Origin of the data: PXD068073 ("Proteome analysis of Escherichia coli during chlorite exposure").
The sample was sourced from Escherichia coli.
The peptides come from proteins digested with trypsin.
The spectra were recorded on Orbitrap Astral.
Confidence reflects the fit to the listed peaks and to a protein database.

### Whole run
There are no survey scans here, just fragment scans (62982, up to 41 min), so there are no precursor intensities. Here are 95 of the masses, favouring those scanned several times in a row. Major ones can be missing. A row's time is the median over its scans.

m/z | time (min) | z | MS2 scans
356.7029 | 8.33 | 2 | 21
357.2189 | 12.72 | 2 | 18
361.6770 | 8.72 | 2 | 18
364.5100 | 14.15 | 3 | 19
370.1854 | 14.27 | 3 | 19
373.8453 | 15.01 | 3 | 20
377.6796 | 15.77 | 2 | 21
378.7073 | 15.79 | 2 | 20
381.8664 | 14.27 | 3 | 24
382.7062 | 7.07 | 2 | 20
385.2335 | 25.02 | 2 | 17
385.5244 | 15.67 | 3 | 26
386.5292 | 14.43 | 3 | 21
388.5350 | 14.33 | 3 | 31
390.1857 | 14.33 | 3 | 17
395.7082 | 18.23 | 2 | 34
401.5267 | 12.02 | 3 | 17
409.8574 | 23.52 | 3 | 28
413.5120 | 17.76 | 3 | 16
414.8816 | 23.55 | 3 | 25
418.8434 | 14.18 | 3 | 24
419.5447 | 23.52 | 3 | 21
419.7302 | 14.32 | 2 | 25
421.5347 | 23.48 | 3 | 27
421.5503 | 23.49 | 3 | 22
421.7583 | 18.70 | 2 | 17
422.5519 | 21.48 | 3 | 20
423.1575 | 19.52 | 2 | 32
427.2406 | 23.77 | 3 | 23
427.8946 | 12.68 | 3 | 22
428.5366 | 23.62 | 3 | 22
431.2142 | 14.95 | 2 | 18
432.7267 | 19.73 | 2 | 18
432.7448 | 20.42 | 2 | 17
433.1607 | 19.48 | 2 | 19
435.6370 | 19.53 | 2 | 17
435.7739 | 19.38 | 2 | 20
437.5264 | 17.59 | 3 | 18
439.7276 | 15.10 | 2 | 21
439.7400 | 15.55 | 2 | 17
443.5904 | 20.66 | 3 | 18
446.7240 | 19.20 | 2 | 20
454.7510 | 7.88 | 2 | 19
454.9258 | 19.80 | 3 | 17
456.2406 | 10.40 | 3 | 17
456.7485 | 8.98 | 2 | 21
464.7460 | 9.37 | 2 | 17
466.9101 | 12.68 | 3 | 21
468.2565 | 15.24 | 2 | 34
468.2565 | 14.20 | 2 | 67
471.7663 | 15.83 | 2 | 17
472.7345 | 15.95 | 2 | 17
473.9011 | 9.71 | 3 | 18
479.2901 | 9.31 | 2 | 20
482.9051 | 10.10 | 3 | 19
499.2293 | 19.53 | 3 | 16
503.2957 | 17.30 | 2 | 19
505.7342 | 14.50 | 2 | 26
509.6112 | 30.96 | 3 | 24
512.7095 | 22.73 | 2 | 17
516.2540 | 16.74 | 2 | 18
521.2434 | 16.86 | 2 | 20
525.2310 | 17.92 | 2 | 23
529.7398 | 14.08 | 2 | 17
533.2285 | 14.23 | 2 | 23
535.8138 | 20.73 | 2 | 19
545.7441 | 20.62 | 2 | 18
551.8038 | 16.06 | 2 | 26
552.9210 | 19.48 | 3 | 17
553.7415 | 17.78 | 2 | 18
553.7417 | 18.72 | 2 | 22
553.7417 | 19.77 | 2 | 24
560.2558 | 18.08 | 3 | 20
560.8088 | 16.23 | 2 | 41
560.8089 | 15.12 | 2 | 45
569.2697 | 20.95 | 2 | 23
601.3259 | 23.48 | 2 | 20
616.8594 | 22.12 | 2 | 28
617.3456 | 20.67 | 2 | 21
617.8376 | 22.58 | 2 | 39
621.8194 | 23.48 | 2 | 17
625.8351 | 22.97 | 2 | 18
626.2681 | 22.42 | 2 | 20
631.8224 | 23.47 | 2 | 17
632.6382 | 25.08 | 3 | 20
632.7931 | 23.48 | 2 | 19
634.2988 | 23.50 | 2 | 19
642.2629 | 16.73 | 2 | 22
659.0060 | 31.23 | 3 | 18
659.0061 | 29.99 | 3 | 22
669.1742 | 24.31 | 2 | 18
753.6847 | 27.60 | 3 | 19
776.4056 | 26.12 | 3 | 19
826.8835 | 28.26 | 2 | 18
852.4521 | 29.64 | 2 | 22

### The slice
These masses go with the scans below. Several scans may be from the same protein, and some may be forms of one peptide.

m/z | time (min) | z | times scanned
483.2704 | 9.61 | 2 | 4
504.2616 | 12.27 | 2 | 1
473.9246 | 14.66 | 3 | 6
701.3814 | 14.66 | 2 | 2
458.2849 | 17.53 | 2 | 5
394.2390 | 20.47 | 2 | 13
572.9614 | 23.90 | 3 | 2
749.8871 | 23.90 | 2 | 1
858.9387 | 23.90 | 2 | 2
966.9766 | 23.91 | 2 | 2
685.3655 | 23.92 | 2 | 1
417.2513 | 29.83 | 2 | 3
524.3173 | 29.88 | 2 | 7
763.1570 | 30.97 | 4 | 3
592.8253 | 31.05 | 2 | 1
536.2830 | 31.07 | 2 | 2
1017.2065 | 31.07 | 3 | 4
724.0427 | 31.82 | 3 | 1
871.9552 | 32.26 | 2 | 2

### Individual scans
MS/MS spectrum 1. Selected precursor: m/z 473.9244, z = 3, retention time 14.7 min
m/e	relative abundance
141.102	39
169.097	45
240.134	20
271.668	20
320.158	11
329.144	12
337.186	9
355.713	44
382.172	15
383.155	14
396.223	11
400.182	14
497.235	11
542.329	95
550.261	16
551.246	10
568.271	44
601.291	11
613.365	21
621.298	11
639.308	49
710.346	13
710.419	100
Annotated peaks:
m/z 542.329: y6+
m/z 271.668: y6++
m/z 613.365: y7+
m/z 710.419: y8+
m/z 355.713: y8++
m/z 329.144: b3+
m/z 400.182: b4+
m/z 497.235: b5+
m/z 568.271: b6+
m/z 639.308: b7+
m/z 710.346: b8+
m/z 382.172: b4-H2O+
m/z 383.155: b4-NH3+
m/z 550.261: b6-H2O+
m/z 551.246: b6-NH3+
m/z 621.298: b7-H2O+
m/z 141.102: AP-CO internal
m/z 169.097: AP internal
m/z 240.134: AAP internal
m/z 337.186: APAP internal
m/z 396.223: PAAGV internal
Plausible peptides:
#1 QEAAPAAAPAPAAGVK (confidence 99%)
Source protein: Dihydrolipoyllysine-residue acetyltransferase component of pyruvate dehydrogenase complex (aceF, P06959)

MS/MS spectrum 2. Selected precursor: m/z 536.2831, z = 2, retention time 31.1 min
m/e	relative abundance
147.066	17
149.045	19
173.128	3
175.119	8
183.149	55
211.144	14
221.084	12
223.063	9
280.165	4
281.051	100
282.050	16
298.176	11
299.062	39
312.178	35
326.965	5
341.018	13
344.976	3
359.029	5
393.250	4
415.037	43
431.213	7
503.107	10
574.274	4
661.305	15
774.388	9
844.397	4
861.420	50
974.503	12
Annotated peaks:
m/z 175.119: y1+
m/z 312.178: y2+
m/z 574.274: y4+
m/z 661.305: y5+
m/z 774.388: y6+
m/z 861.420: y7+
m/z 431.213: y7++
m/z 974.503: y8+
m/z 211.144: b2+
m/z 298.176: b3+
m/z 844.397: y7-NH3+
m/z 280.165: b3-H2O+
m/z 393.250: b4-H2O+
m/z 183.149: a2+
Plausible peptides:
#1 PISLSFDHR (confidence 99%)
Source protein: Dihydrolipoyllysine-residue acetyltransferase component of pyruvate dehydrogenase complex (aceF, P06959)

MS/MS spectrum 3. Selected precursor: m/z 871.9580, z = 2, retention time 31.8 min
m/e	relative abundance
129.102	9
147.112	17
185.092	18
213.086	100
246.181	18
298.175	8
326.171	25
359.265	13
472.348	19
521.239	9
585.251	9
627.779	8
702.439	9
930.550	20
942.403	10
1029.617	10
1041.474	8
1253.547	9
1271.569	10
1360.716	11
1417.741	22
Annotated peaks:
m/z 147.112: y1+
m/z 246.181: y2+
m/z 359.265: y3+
m/z 472.348: y4+
m/z 702.439: y6+
m/z 930.550: y8+
m/z 1029.617: y9+
m/z 1360.716: y12+
m/z 1417.741: y13+
m/z 213.086: b2+
m/z 326.171: b3+
m/z 585.251: b6+
m/z 942.403: b9+
m/z 1041.474: b10+
m/z 1271.569: b12+
m/z 129.102: y1-H2O+
m/z 1253.547: b12-H2O+
m/z 185.092: a2+
m/z 298.175: a3+
Plausible peptides:
#1 PDIGSDEVEVTEILVK (confidence 99%)
Source protein: Dihydrolipoyllysine-residue acetyltransferase component of pyruvate dehydrogenase complex (aceF, P06959)

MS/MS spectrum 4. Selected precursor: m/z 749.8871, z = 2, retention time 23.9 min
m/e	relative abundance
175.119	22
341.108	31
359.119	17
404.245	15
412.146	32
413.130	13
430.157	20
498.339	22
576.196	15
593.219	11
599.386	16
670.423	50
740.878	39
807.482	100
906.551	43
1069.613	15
Annotated peaks:
m/z 175.119: y1+
m/z 498.339: y4+
m/z 599.386: y5+
m/z 670.423: y6+
m/z 807.482: y7+
m/z 404.245: y7++
m/z 906.551: y8+
m/z 1069.613: y9+
m/z 359.119: b3+
m/z 430.157: b4+
m/z 593.219: b5+
m/z 341.108: b3-H2O+
m/z 412.146: b4-H2O+
m/z 413.130: b4-NH3+
m/z 576.196: b5-NH3+
m/z 740.878: prec-H2O++
Plausible peptides:
#1 ENDAYVHATPLIR (confidence 99%)
Source protein: Dihydrolipoyllysine-residue acetyltransferase component of pyruvate dehydrogenase complex (aceF, P06959)

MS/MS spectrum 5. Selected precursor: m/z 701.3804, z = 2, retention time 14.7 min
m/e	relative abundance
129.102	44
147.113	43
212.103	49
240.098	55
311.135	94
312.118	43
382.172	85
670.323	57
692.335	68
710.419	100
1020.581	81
Annotated peaks:
m/z 147.113: y1+
m/z 710.419: y8+
m/z 1020.581: y12+
m/z 240.098: b2+
m/z 311.135: b3+
m/z 382.172: b4+
m/z 692.335: b8+
m/z 129.102: y1-H2O+
m/z 212.103: a2+
Plausible peptides:
#1 QE(-18.01)AAPAAAPAPAAGVK (confidence 35%)
Source protein: Dihydrolipoyllysine-residue acetyltransferase component of pyruvate dehydrogenase complex (aceF, P06959), if the peptide is right

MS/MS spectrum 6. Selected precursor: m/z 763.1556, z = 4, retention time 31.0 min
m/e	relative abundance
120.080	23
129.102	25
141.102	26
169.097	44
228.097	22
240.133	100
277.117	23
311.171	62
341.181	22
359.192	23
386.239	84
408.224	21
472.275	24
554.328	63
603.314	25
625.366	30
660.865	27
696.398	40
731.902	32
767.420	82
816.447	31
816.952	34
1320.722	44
Annotated peaks:
m/z 386.239: y4+
m/z 554.328: y6+
m/z 625.366: y7+
m/z 696.398: y8+
m/z 1320.722: y14+
m/z 660.865: y14++
m/z 731.902: y16++
m/z 767.420: y17++
m/z 359.192: b4+
m/z 472.275: b5+
m/z 603.314: b6+
m/z 129.102: y1-H2O+
m/z 228.097: b3-H2O+
m/z 341.181: b4-H2O+
m/z 141.102: AP-CO internal
m/z 169.097: AP internal
m/z 240.133: AAP internal
m/z 277.117: FE internal
m/z 311.171: AAPA internal
m/z 408.224: PAAAP internal
m/z 120.080: imm F
Plausible peptides:
#1 TGSLIMIFEVEGAAPAAAPAKQEAAAPAPAAK (confidence 90%)
Source protein: Dihydrolipoyllysine-residue acetyltransferase component of pyruvate dehydrogenase complex (aceF, P06959)

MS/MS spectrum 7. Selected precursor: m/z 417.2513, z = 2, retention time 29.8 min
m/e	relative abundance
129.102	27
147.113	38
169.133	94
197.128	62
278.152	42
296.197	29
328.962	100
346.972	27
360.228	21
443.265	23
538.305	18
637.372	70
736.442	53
Annotated peaks:
m/z 147.113: y1+
m/z 278.152: y2+
m/z 538.305: y4+
m/z 637.372: y5+
m/z 736.442: y6+
m/z 197.128: b2+
m/z 296.197: b3+
m/z 443.265: b4+
m/z 129.102: y1-H2O+
m/z 169.133: a2+
m/z 360.228: VFI internal
Plausible peptides:
#1 PVVFIMK (confidence 99%)
Source protein: Dihydrolipoyllysine-residue acetyltransferase component of pyruvate dehydrogenase complex (aceF, P06959)

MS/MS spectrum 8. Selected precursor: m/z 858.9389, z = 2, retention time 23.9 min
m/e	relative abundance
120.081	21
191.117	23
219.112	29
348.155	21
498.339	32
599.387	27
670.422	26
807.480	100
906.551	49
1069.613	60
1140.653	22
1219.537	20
Against scan 4, this peptide measures about 218.10 Da heavier. Recurring here: that scan's y4+, y5+, y6+, y7+, y8+ and y9+.
Annotated peaks:
m/z 498.339: y4+
m/z 599.387: y5+
m/z 670.422: y6+
m/z 807.480: y7+
m/z 906.551: y8+
m/z 1069.613: y9+
m/z 1140.653: y10+
m/z 219.112: b2+
m/z 348.155: b3+
m/z 1219.537: b11+
m/z 191.117: a2+
m/z 120.081: imm F
Plausible peptides:
#1 FAENDAYVHATPLIR (confidence 99%)
Source protein: Dihydrolipoyllysine-residue acetyltransferase component of pyruvate dehydrogenase complex (aceF, P06959)

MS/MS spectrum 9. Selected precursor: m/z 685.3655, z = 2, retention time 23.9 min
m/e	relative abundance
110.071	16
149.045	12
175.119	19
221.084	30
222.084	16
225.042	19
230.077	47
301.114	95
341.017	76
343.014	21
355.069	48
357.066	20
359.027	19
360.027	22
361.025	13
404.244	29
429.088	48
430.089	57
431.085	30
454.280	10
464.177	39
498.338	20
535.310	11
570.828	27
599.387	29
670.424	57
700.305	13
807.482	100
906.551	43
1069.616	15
Compared with scan 4, this peptide measures about 129.04 Da lighter. The peaks in common include scan 4's y1+, y4+, y5+, y6+, y7+, y7++, y8+ and y9+. Shifted by that mass: scan 4's b3+ to 230.077 (b2+ here), b4+ to 301.114 (b3+ here), b5+ to 464.177 (b4+ here).
Annotated peaks:
m/z 175.119: y1+
m/z 498.338: y4+
m/z 599.387: y5+
m/z 670.424: y6+
m/z 807.482: y7+
m/z 404.244: y7++
m/z 906.551: y8+
m/z 1069.616: y9+
m/z 535.310: y9++
m/z 570.828: y10++
m/z 230.077: b2+
m/z 301.114: b3+
m/z 464.177: b4+
m/z 700.305: b6+
m/z 110.071: imm H
Plausible peptides:
#1 NDAYVHATPLIR (confidence 99%)
Source protein: Dihydrolipoyllysine-residue acetyltransferase component of pyruvate dehydrogenase complex (aceF, P06959)

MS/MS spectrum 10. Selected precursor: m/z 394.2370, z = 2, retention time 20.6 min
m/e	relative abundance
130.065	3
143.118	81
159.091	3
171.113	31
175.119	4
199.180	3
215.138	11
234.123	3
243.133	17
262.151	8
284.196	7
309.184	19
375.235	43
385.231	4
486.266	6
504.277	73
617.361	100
Annotated peaks:
m/z 175.119: y1+
m/z 262.151: y2+
m/z 375.235: y3+
m/z 504.277: y4+
m/z 617.361: y5+
m/z 309.184: y5++
m/z 171.113: b2+
m/z 284.196: b3+
m/z 486.266: y4-H2O+
m/z 143.118: a2+
m/z 385.231: prec-H2O++
m/z 215.138: IE-CO internal
m/z 243.133: IE internal
Plausible peptides:
#1 GIIELSR (confidence 99%)
Source protein: Dihydrolipoyllysine-residue acetyltransferase component of pyruvate dehydrogenase complex (aceF, P06959) (or a close relative)

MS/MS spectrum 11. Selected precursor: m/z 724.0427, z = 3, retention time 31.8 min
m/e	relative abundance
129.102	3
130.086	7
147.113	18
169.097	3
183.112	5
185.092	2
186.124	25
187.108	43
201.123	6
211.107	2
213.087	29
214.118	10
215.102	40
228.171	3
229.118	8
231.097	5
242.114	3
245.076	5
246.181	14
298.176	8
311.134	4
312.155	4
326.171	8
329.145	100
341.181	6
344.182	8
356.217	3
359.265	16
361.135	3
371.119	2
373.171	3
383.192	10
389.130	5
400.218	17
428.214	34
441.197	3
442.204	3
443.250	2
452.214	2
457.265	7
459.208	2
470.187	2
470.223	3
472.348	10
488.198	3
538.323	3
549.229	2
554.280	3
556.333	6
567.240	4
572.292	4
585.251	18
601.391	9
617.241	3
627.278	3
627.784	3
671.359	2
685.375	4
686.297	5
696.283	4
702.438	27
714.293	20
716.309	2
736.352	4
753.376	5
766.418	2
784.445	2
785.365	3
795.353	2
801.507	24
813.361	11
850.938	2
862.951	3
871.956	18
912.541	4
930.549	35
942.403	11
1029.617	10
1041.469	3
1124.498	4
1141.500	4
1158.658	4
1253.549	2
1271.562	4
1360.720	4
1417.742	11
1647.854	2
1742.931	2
Against scan 3, this peptide measures about 427.20 Da heavier. Shared peaks include scan 3's y2+, y3+, y4+, y6+, y8+, y9+, y12+ and y13+. Moved by the same mass: scan 3's b3+ to 753.376 (b7+ here).
Annotated peaks:
m/z 147.113: y1+
m/z 246.181: y2+
m/z 359.265: y3+
m/z 472.348: y4+
m/z 601.391: y5+
m/z 702.438: y6+
m/z 801.507: y7+
m/z 930.549: y8+
m/z 1029.617: y9+
m/z 1158.658: y10+
m/z 1360.720: y12+
m/z 1417.742: y13+
m/z 871.956: y16++
m/z 215.102: b2+
m/z 329.145: b3+
m/z 428.214: b4+
m/z 753.376: b7+
m/z 1141.500: b11+
m/z 129.102: y1-H2O+
m/z 130.086: y1-NH3+
m/z 228.171: y2-H2O+
m/z 912.541: y8-H2O+
m/z 457.265: y8-NH3++
m/z 862.951: y16-H2O++
m/z 311.134: b3-H2O+
m/z 736.352: b7-NH3+
m/z 187.108: a2+
m/z 400.218: a4+
m/z 183.112: VT-H2O internal
m/z 185.092: PD-CO internal
m/z 186.124: VN-CO internal
m/z 201.123: VT internal
m/z 213.087: PD internal
m/z 214.118: VN internal
m/z 229.118: DI internal
m/z 231.097: TE internal
m/z 245.076: DE internal
m/z 312.155: VPD internal
m/z 326.171: PDI internal
m/z 344.182: TEI internal
m/z 356.217: EIL internal
m/z 373.171: DIGS internal
m/z 383.192: PDIG internal
m/z 389.130: GSDE internal
m/z 443.250: VTEI internal
m/z 459.208: EVTE internal
m/z 470.223: PDIGS internal
m/z 585.251: PDIGSD internal
Plausible peptides:
#1 DVNVPDIGSDEVEVTEILVK (confidence 99%)
Source protein: Dihydrolipoyllysine-residue acetyltransferase component of pyruvate dehydrogenase complex (aceF, P06959)

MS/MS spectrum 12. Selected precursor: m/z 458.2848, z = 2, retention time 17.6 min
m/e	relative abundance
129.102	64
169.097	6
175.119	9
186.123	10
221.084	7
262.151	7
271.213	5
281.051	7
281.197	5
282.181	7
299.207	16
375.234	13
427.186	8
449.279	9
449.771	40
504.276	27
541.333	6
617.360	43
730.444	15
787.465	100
Compared with scan 10, the neutral mass is about 128.10 Da heavier. The peaks in common include that scan's y1+, y2+, y3+, y4+ and y5+. Moved by the same mass: scan 10's b2+ to 299.207 (b3+ here).
Annotated peaks:
m/z 175.119: y1+
m/z 262.151: y2+
m/z 375.234: y3+
m/z 504.276: y4+
m/z 617.360: y5+
m/z 730.444: y6+
m/z 787.465: y7+
m/z 186.123: b2+
m/z 299.207: b3+
m/z 541.333: b5+
m/z 169.097: b2-NH3+
m/z 281.197: b3-H2O+
m/z 282.181: b3-NH3+
m/z 271.213: a3+
m/z 449.279: prec-H2O++
m/z 449.771: prec-NH3++
Plausible peptides:
#1 KGIIELSR (confidence 99%)
Source protein: Dihydrolipoyllysine-residue acetyltransferase component of pyruvate dehydrogenase complex (aceF, P06959)

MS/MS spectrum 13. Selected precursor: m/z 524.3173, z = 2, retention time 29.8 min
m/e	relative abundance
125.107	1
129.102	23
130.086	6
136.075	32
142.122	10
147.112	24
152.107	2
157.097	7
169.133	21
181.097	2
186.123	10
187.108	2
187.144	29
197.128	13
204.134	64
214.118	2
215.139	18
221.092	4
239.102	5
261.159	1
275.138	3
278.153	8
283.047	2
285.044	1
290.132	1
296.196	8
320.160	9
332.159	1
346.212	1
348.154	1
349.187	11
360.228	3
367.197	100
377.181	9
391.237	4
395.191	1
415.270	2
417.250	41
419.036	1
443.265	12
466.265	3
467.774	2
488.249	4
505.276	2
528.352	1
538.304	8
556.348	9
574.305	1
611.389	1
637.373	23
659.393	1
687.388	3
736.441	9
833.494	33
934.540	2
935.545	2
Against scan 7, the neutral mass is about 214.13 Da heavier. Recurring here: scan 7's y1+, y2+, y4+, y5+ and y6+.
Annotated peaks:
m/z 147.112: y1+
m/z 278.153: y2+
m/z 391.237: y3+
m/z 538.304: y4+
m/z 637.373: y5+
m/z 736.441: y6+
m/z 833.494: y7+
m/z 417.250: y7++
m/z 934.540: y8+
m/z 467.774: y8++
m/z 215.139: b2+
m/z 129.102: y1-H2O+
m/z 130.086: y1-NH3+
m/z 197.128: b2-H2O+
m/z 187.144: a2+
m/z 296.196: PVV internal
m/z 346.212: VVF internal
m/z 360.228: VFI internal
m/z 443.265: PVVF internal
m/z 556.348: PVVFI internal
m/z 687.388: PVVFIM internal
m/z 935.545: y8+ isotope
Plausible peptides:
#1 ITPVVFIMK (confidence 99%)
Source protein: Dihydrolipoyllysine-residue acetyltransferase component of pyruvate dehydrogenase complex (aceF, P06959)

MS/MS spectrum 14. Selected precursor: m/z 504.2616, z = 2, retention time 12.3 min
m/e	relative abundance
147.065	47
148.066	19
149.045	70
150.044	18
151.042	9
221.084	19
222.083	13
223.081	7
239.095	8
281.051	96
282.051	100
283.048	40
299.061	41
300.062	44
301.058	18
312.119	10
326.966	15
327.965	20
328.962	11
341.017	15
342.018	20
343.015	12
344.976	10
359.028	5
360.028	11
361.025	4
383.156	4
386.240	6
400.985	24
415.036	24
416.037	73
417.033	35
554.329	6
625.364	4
Compared with scan 6, the neutral mass is about 2042.08 Da lighter. The peaks in common include that scan's y4+, y6+ and y7+.
Annotated peaks:
m/z 386.240: y4+
m/z 554.329: y6+
m/z 625.364: y7+
m/z 312.119: b3+
m/z 383.156: b4+
Plausible peptides:
#1 (-17.03)-QEAAAPAPAAK (confidence 90%)
Source protein: Dihydrolipoyllysine-residue acetyltransferase component of pyruvate dehydrogenase complex (aceF, P06959)

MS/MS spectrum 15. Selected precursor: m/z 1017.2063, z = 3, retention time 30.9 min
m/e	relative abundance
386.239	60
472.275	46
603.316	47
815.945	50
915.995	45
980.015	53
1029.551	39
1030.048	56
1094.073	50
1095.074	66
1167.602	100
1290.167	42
Same neutral mass as scan 6, in a different charge state and at about the same time. The peaks in common include scan 6's b5+, b6+ and y4+.
Annotated peaks:
m/z 386.239: y4+
m/z 815.945: y18++
m/z 980.015: y22++
m/z 1029.551: y23++
m/z 1094.073: y24++
m/z 1167.602: y25++
m/z 472.275: b5+
m/z 603.316: b6+
m/z 1030.048: y23++ isotope
Plausible peptides:
#1 TGSLIMIFEVEGAAPAAAPAKQEAAAPAPAAK (confidence 90%)
Source protein: Dihydrolipoyllysine-residue acetyltransferase component of pyruvate dehydrogenase complex (aceF, P06959)

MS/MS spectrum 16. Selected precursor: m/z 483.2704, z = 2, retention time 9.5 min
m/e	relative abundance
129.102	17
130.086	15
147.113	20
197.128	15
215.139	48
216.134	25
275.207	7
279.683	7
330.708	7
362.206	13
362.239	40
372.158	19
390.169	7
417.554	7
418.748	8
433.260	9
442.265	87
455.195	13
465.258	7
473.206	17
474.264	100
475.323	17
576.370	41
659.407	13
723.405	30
Annotated peaks:
m/z 147.113: y1+
m/z 275.207: y2+
m/z 362.239: y3+
m/z 475.323: y4+
m/z 576.370: y5+
m/z 723.405: y6+
m/z 362.206: y6++
m/z 418.748: y7++
m/z 390.169: b3+
m/z 129.102: y1-H2O+
m/z 130.086: y1-NH3+
m/z 279.683: y5-H2O++
m/z 659.407: y6-CH4SO+
m/z 372.158: b3-H2O+
m/z 473.206: b4-H2O+
m/z 215.139: a2+
m/z 474.264: prec-H2O++
m/z 216.134: SK internal
Plausible peptides:
#1 ELM(+15.99)TISKK (confidence 99%)
Source protein: Dihydrolipoyllysine-residue acetyltransferase component of pyruvate dehydrogenase complex (aceF, P06959)

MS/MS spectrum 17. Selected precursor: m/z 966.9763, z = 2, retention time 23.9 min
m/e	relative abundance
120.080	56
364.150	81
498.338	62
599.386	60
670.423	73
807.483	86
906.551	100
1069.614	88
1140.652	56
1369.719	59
Relative to scan 8, the neutral mass is about 216.07 Da heavier. Recurring here: that scan's y4+, y5+, y6+, y7+, y8+, y9+ and y10+.
Annotated peaks:
m/z 498.338: y4+
m/z 599.386: y5+
m/z 670.423: y6+
m/z 807.483: y7+
m/z 906.551: y8+
m/z 1069.614: y9+
m/z 1140.652: y10+
m/z 1369.719: y12+
m/z 364.150: b3+
m/z 120.080: imm F
Plausible peptides:
#1 SEFAENDAYVHATPLIR (confidence 99%)
Source protein: Dihydrolipoyllysine-residue acetyltransferase component of pyruvate dehydrogenase complex (aceF, P06959)

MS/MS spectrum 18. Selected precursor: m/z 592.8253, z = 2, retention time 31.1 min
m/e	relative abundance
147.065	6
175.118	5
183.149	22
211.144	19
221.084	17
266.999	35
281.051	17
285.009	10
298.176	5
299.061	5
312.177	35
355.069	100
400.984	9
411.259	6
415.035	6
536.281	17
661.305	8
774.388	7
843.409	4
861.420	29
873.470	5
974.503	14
Compared with scan 2, the neutral mass is about 113.08 Da heavier. The peaks in common include that scan's y1+, y2+, y5+, y6+, y7+ and y8+. Moved by the same mass: that scan's b3+ to 411.259 (b4+ here).
Annotated peaks:
m/z 175.118: y1+
m/z 312.177: y2+
m/z 661.305: y5+
m/z 774.388: y6+
m/z 861.420: y7+
m/z 974.503: y8+
m/z 536.281: y9++
m/z 211.144: b2+
m/z 411.259: b4+
m/z 873.470: b8+
m/z 843.409: y7-H2O+
m/z 183.149: a2+
m/z 298.176: PIS internal
Plausible peptides:
#1 LPISLSFDHR (confidence 99%)
Source protein: Dihydrolipoyllysine-residue acetyltransferase component of pyruvate dehydrogenase complex (aceF, P06959)

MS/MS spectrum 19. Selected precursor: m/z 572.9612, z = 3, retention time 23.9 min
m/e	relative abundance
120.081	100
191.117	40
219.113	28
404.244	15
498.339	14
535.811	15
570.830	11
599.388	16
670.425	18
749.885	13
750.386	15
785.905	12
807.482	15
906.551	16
Same neutral mass as scan 8, in a different charge state and at about the same time. The peaks in common include scan 8's b2+, y4+, y5+, y6+, y7+ and y8+.
Annotated peaks:
m/z 498.339: y4+
m/z 599.388: y5+
m/z 670.425: y6+
m/z 807.482: y7+
m/z 404.244: y7++
m/z 906.551: y8+
m/z 570.830: y10++
m/z 749.885: y13++
m/z 219.113: b2+
m/z 191.117: a2+
m/z 120.081: imm F
m/z 750.386: y13++ isotope
Plausible peptides:
#1 FAENDAYVHATPLIR (confidence 99%)
Source protein: Dihydrolipoyllysine-residue acetyltransferase component of pyruvate dehydrogenase complex (aceF, P06959)

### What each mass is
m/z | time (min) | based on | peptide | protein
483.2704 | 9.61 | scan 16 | ELM(+15.99)TISKK | aceF
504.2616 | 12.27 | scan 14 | (-17.03)-QEAAAPAPAAK | aceF
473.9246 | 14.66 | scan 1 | QEAAPAAAPAPAAGVK | aceF
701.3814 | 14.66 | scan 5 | QE(-18.01)AAPAAAPAPAAGVK (only a guess) | aceF, if the peptide is right
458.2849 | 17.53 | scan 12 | KGIIELSR | aceF
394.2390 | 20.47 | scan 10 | GIIELSR | aceF (or a close relative)
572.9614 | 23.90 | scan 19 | FAENDAYVHATPLIR | aceF
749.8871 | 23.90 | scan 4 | ENDAYVHATPLIR | aceF
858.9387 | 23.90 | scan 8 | FAENDAYVHATPLIR | aceF
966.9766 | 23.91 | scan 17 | SEFAENDAYVHATPLIR | aceF
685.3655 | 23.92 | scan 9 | NDAYVHATPLIR | aceF
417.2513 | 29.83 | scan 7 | PVVFIMK | aceF
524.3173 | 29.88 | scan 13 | ITPVVFIMK | aceF
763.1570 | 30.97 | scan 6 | TGSLIMIFEVEGAAPAAAPAKQEAAAPAPAAK | aceF
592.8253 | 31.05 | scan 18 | LPISLSFDHR | aceF
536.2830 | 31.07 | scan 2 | PISLSFDHR | aceF
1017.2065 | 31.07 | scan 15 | TGSLIMIFEVEGAAPAAAPAKQEAAAPAPAAK | aceF
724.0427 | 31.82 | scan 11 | DVNVPDIGSDEVEVTEILVK | aceF
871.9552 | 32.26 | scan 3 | PDIGSDEVEVTEILVK | aceF

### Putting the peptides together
- Scans 1, 2, 3, 4, 6, 7, 8, 9, 10, 11, 12, 13, 14, 15, 16, 17, 18 and 19: 16 peptides of Dihydrolipoyllysine-residue acetyltransferase component of pyruvate dehydrogenase complex (aceF, P06959). These scans cover residues 107-126, 192-207, 271-302, 318-334, 457-465, 517-532 and 595-604 of its 630 residues. 1 of the peptides could also come from a close relative. Scan 5 may belong here too.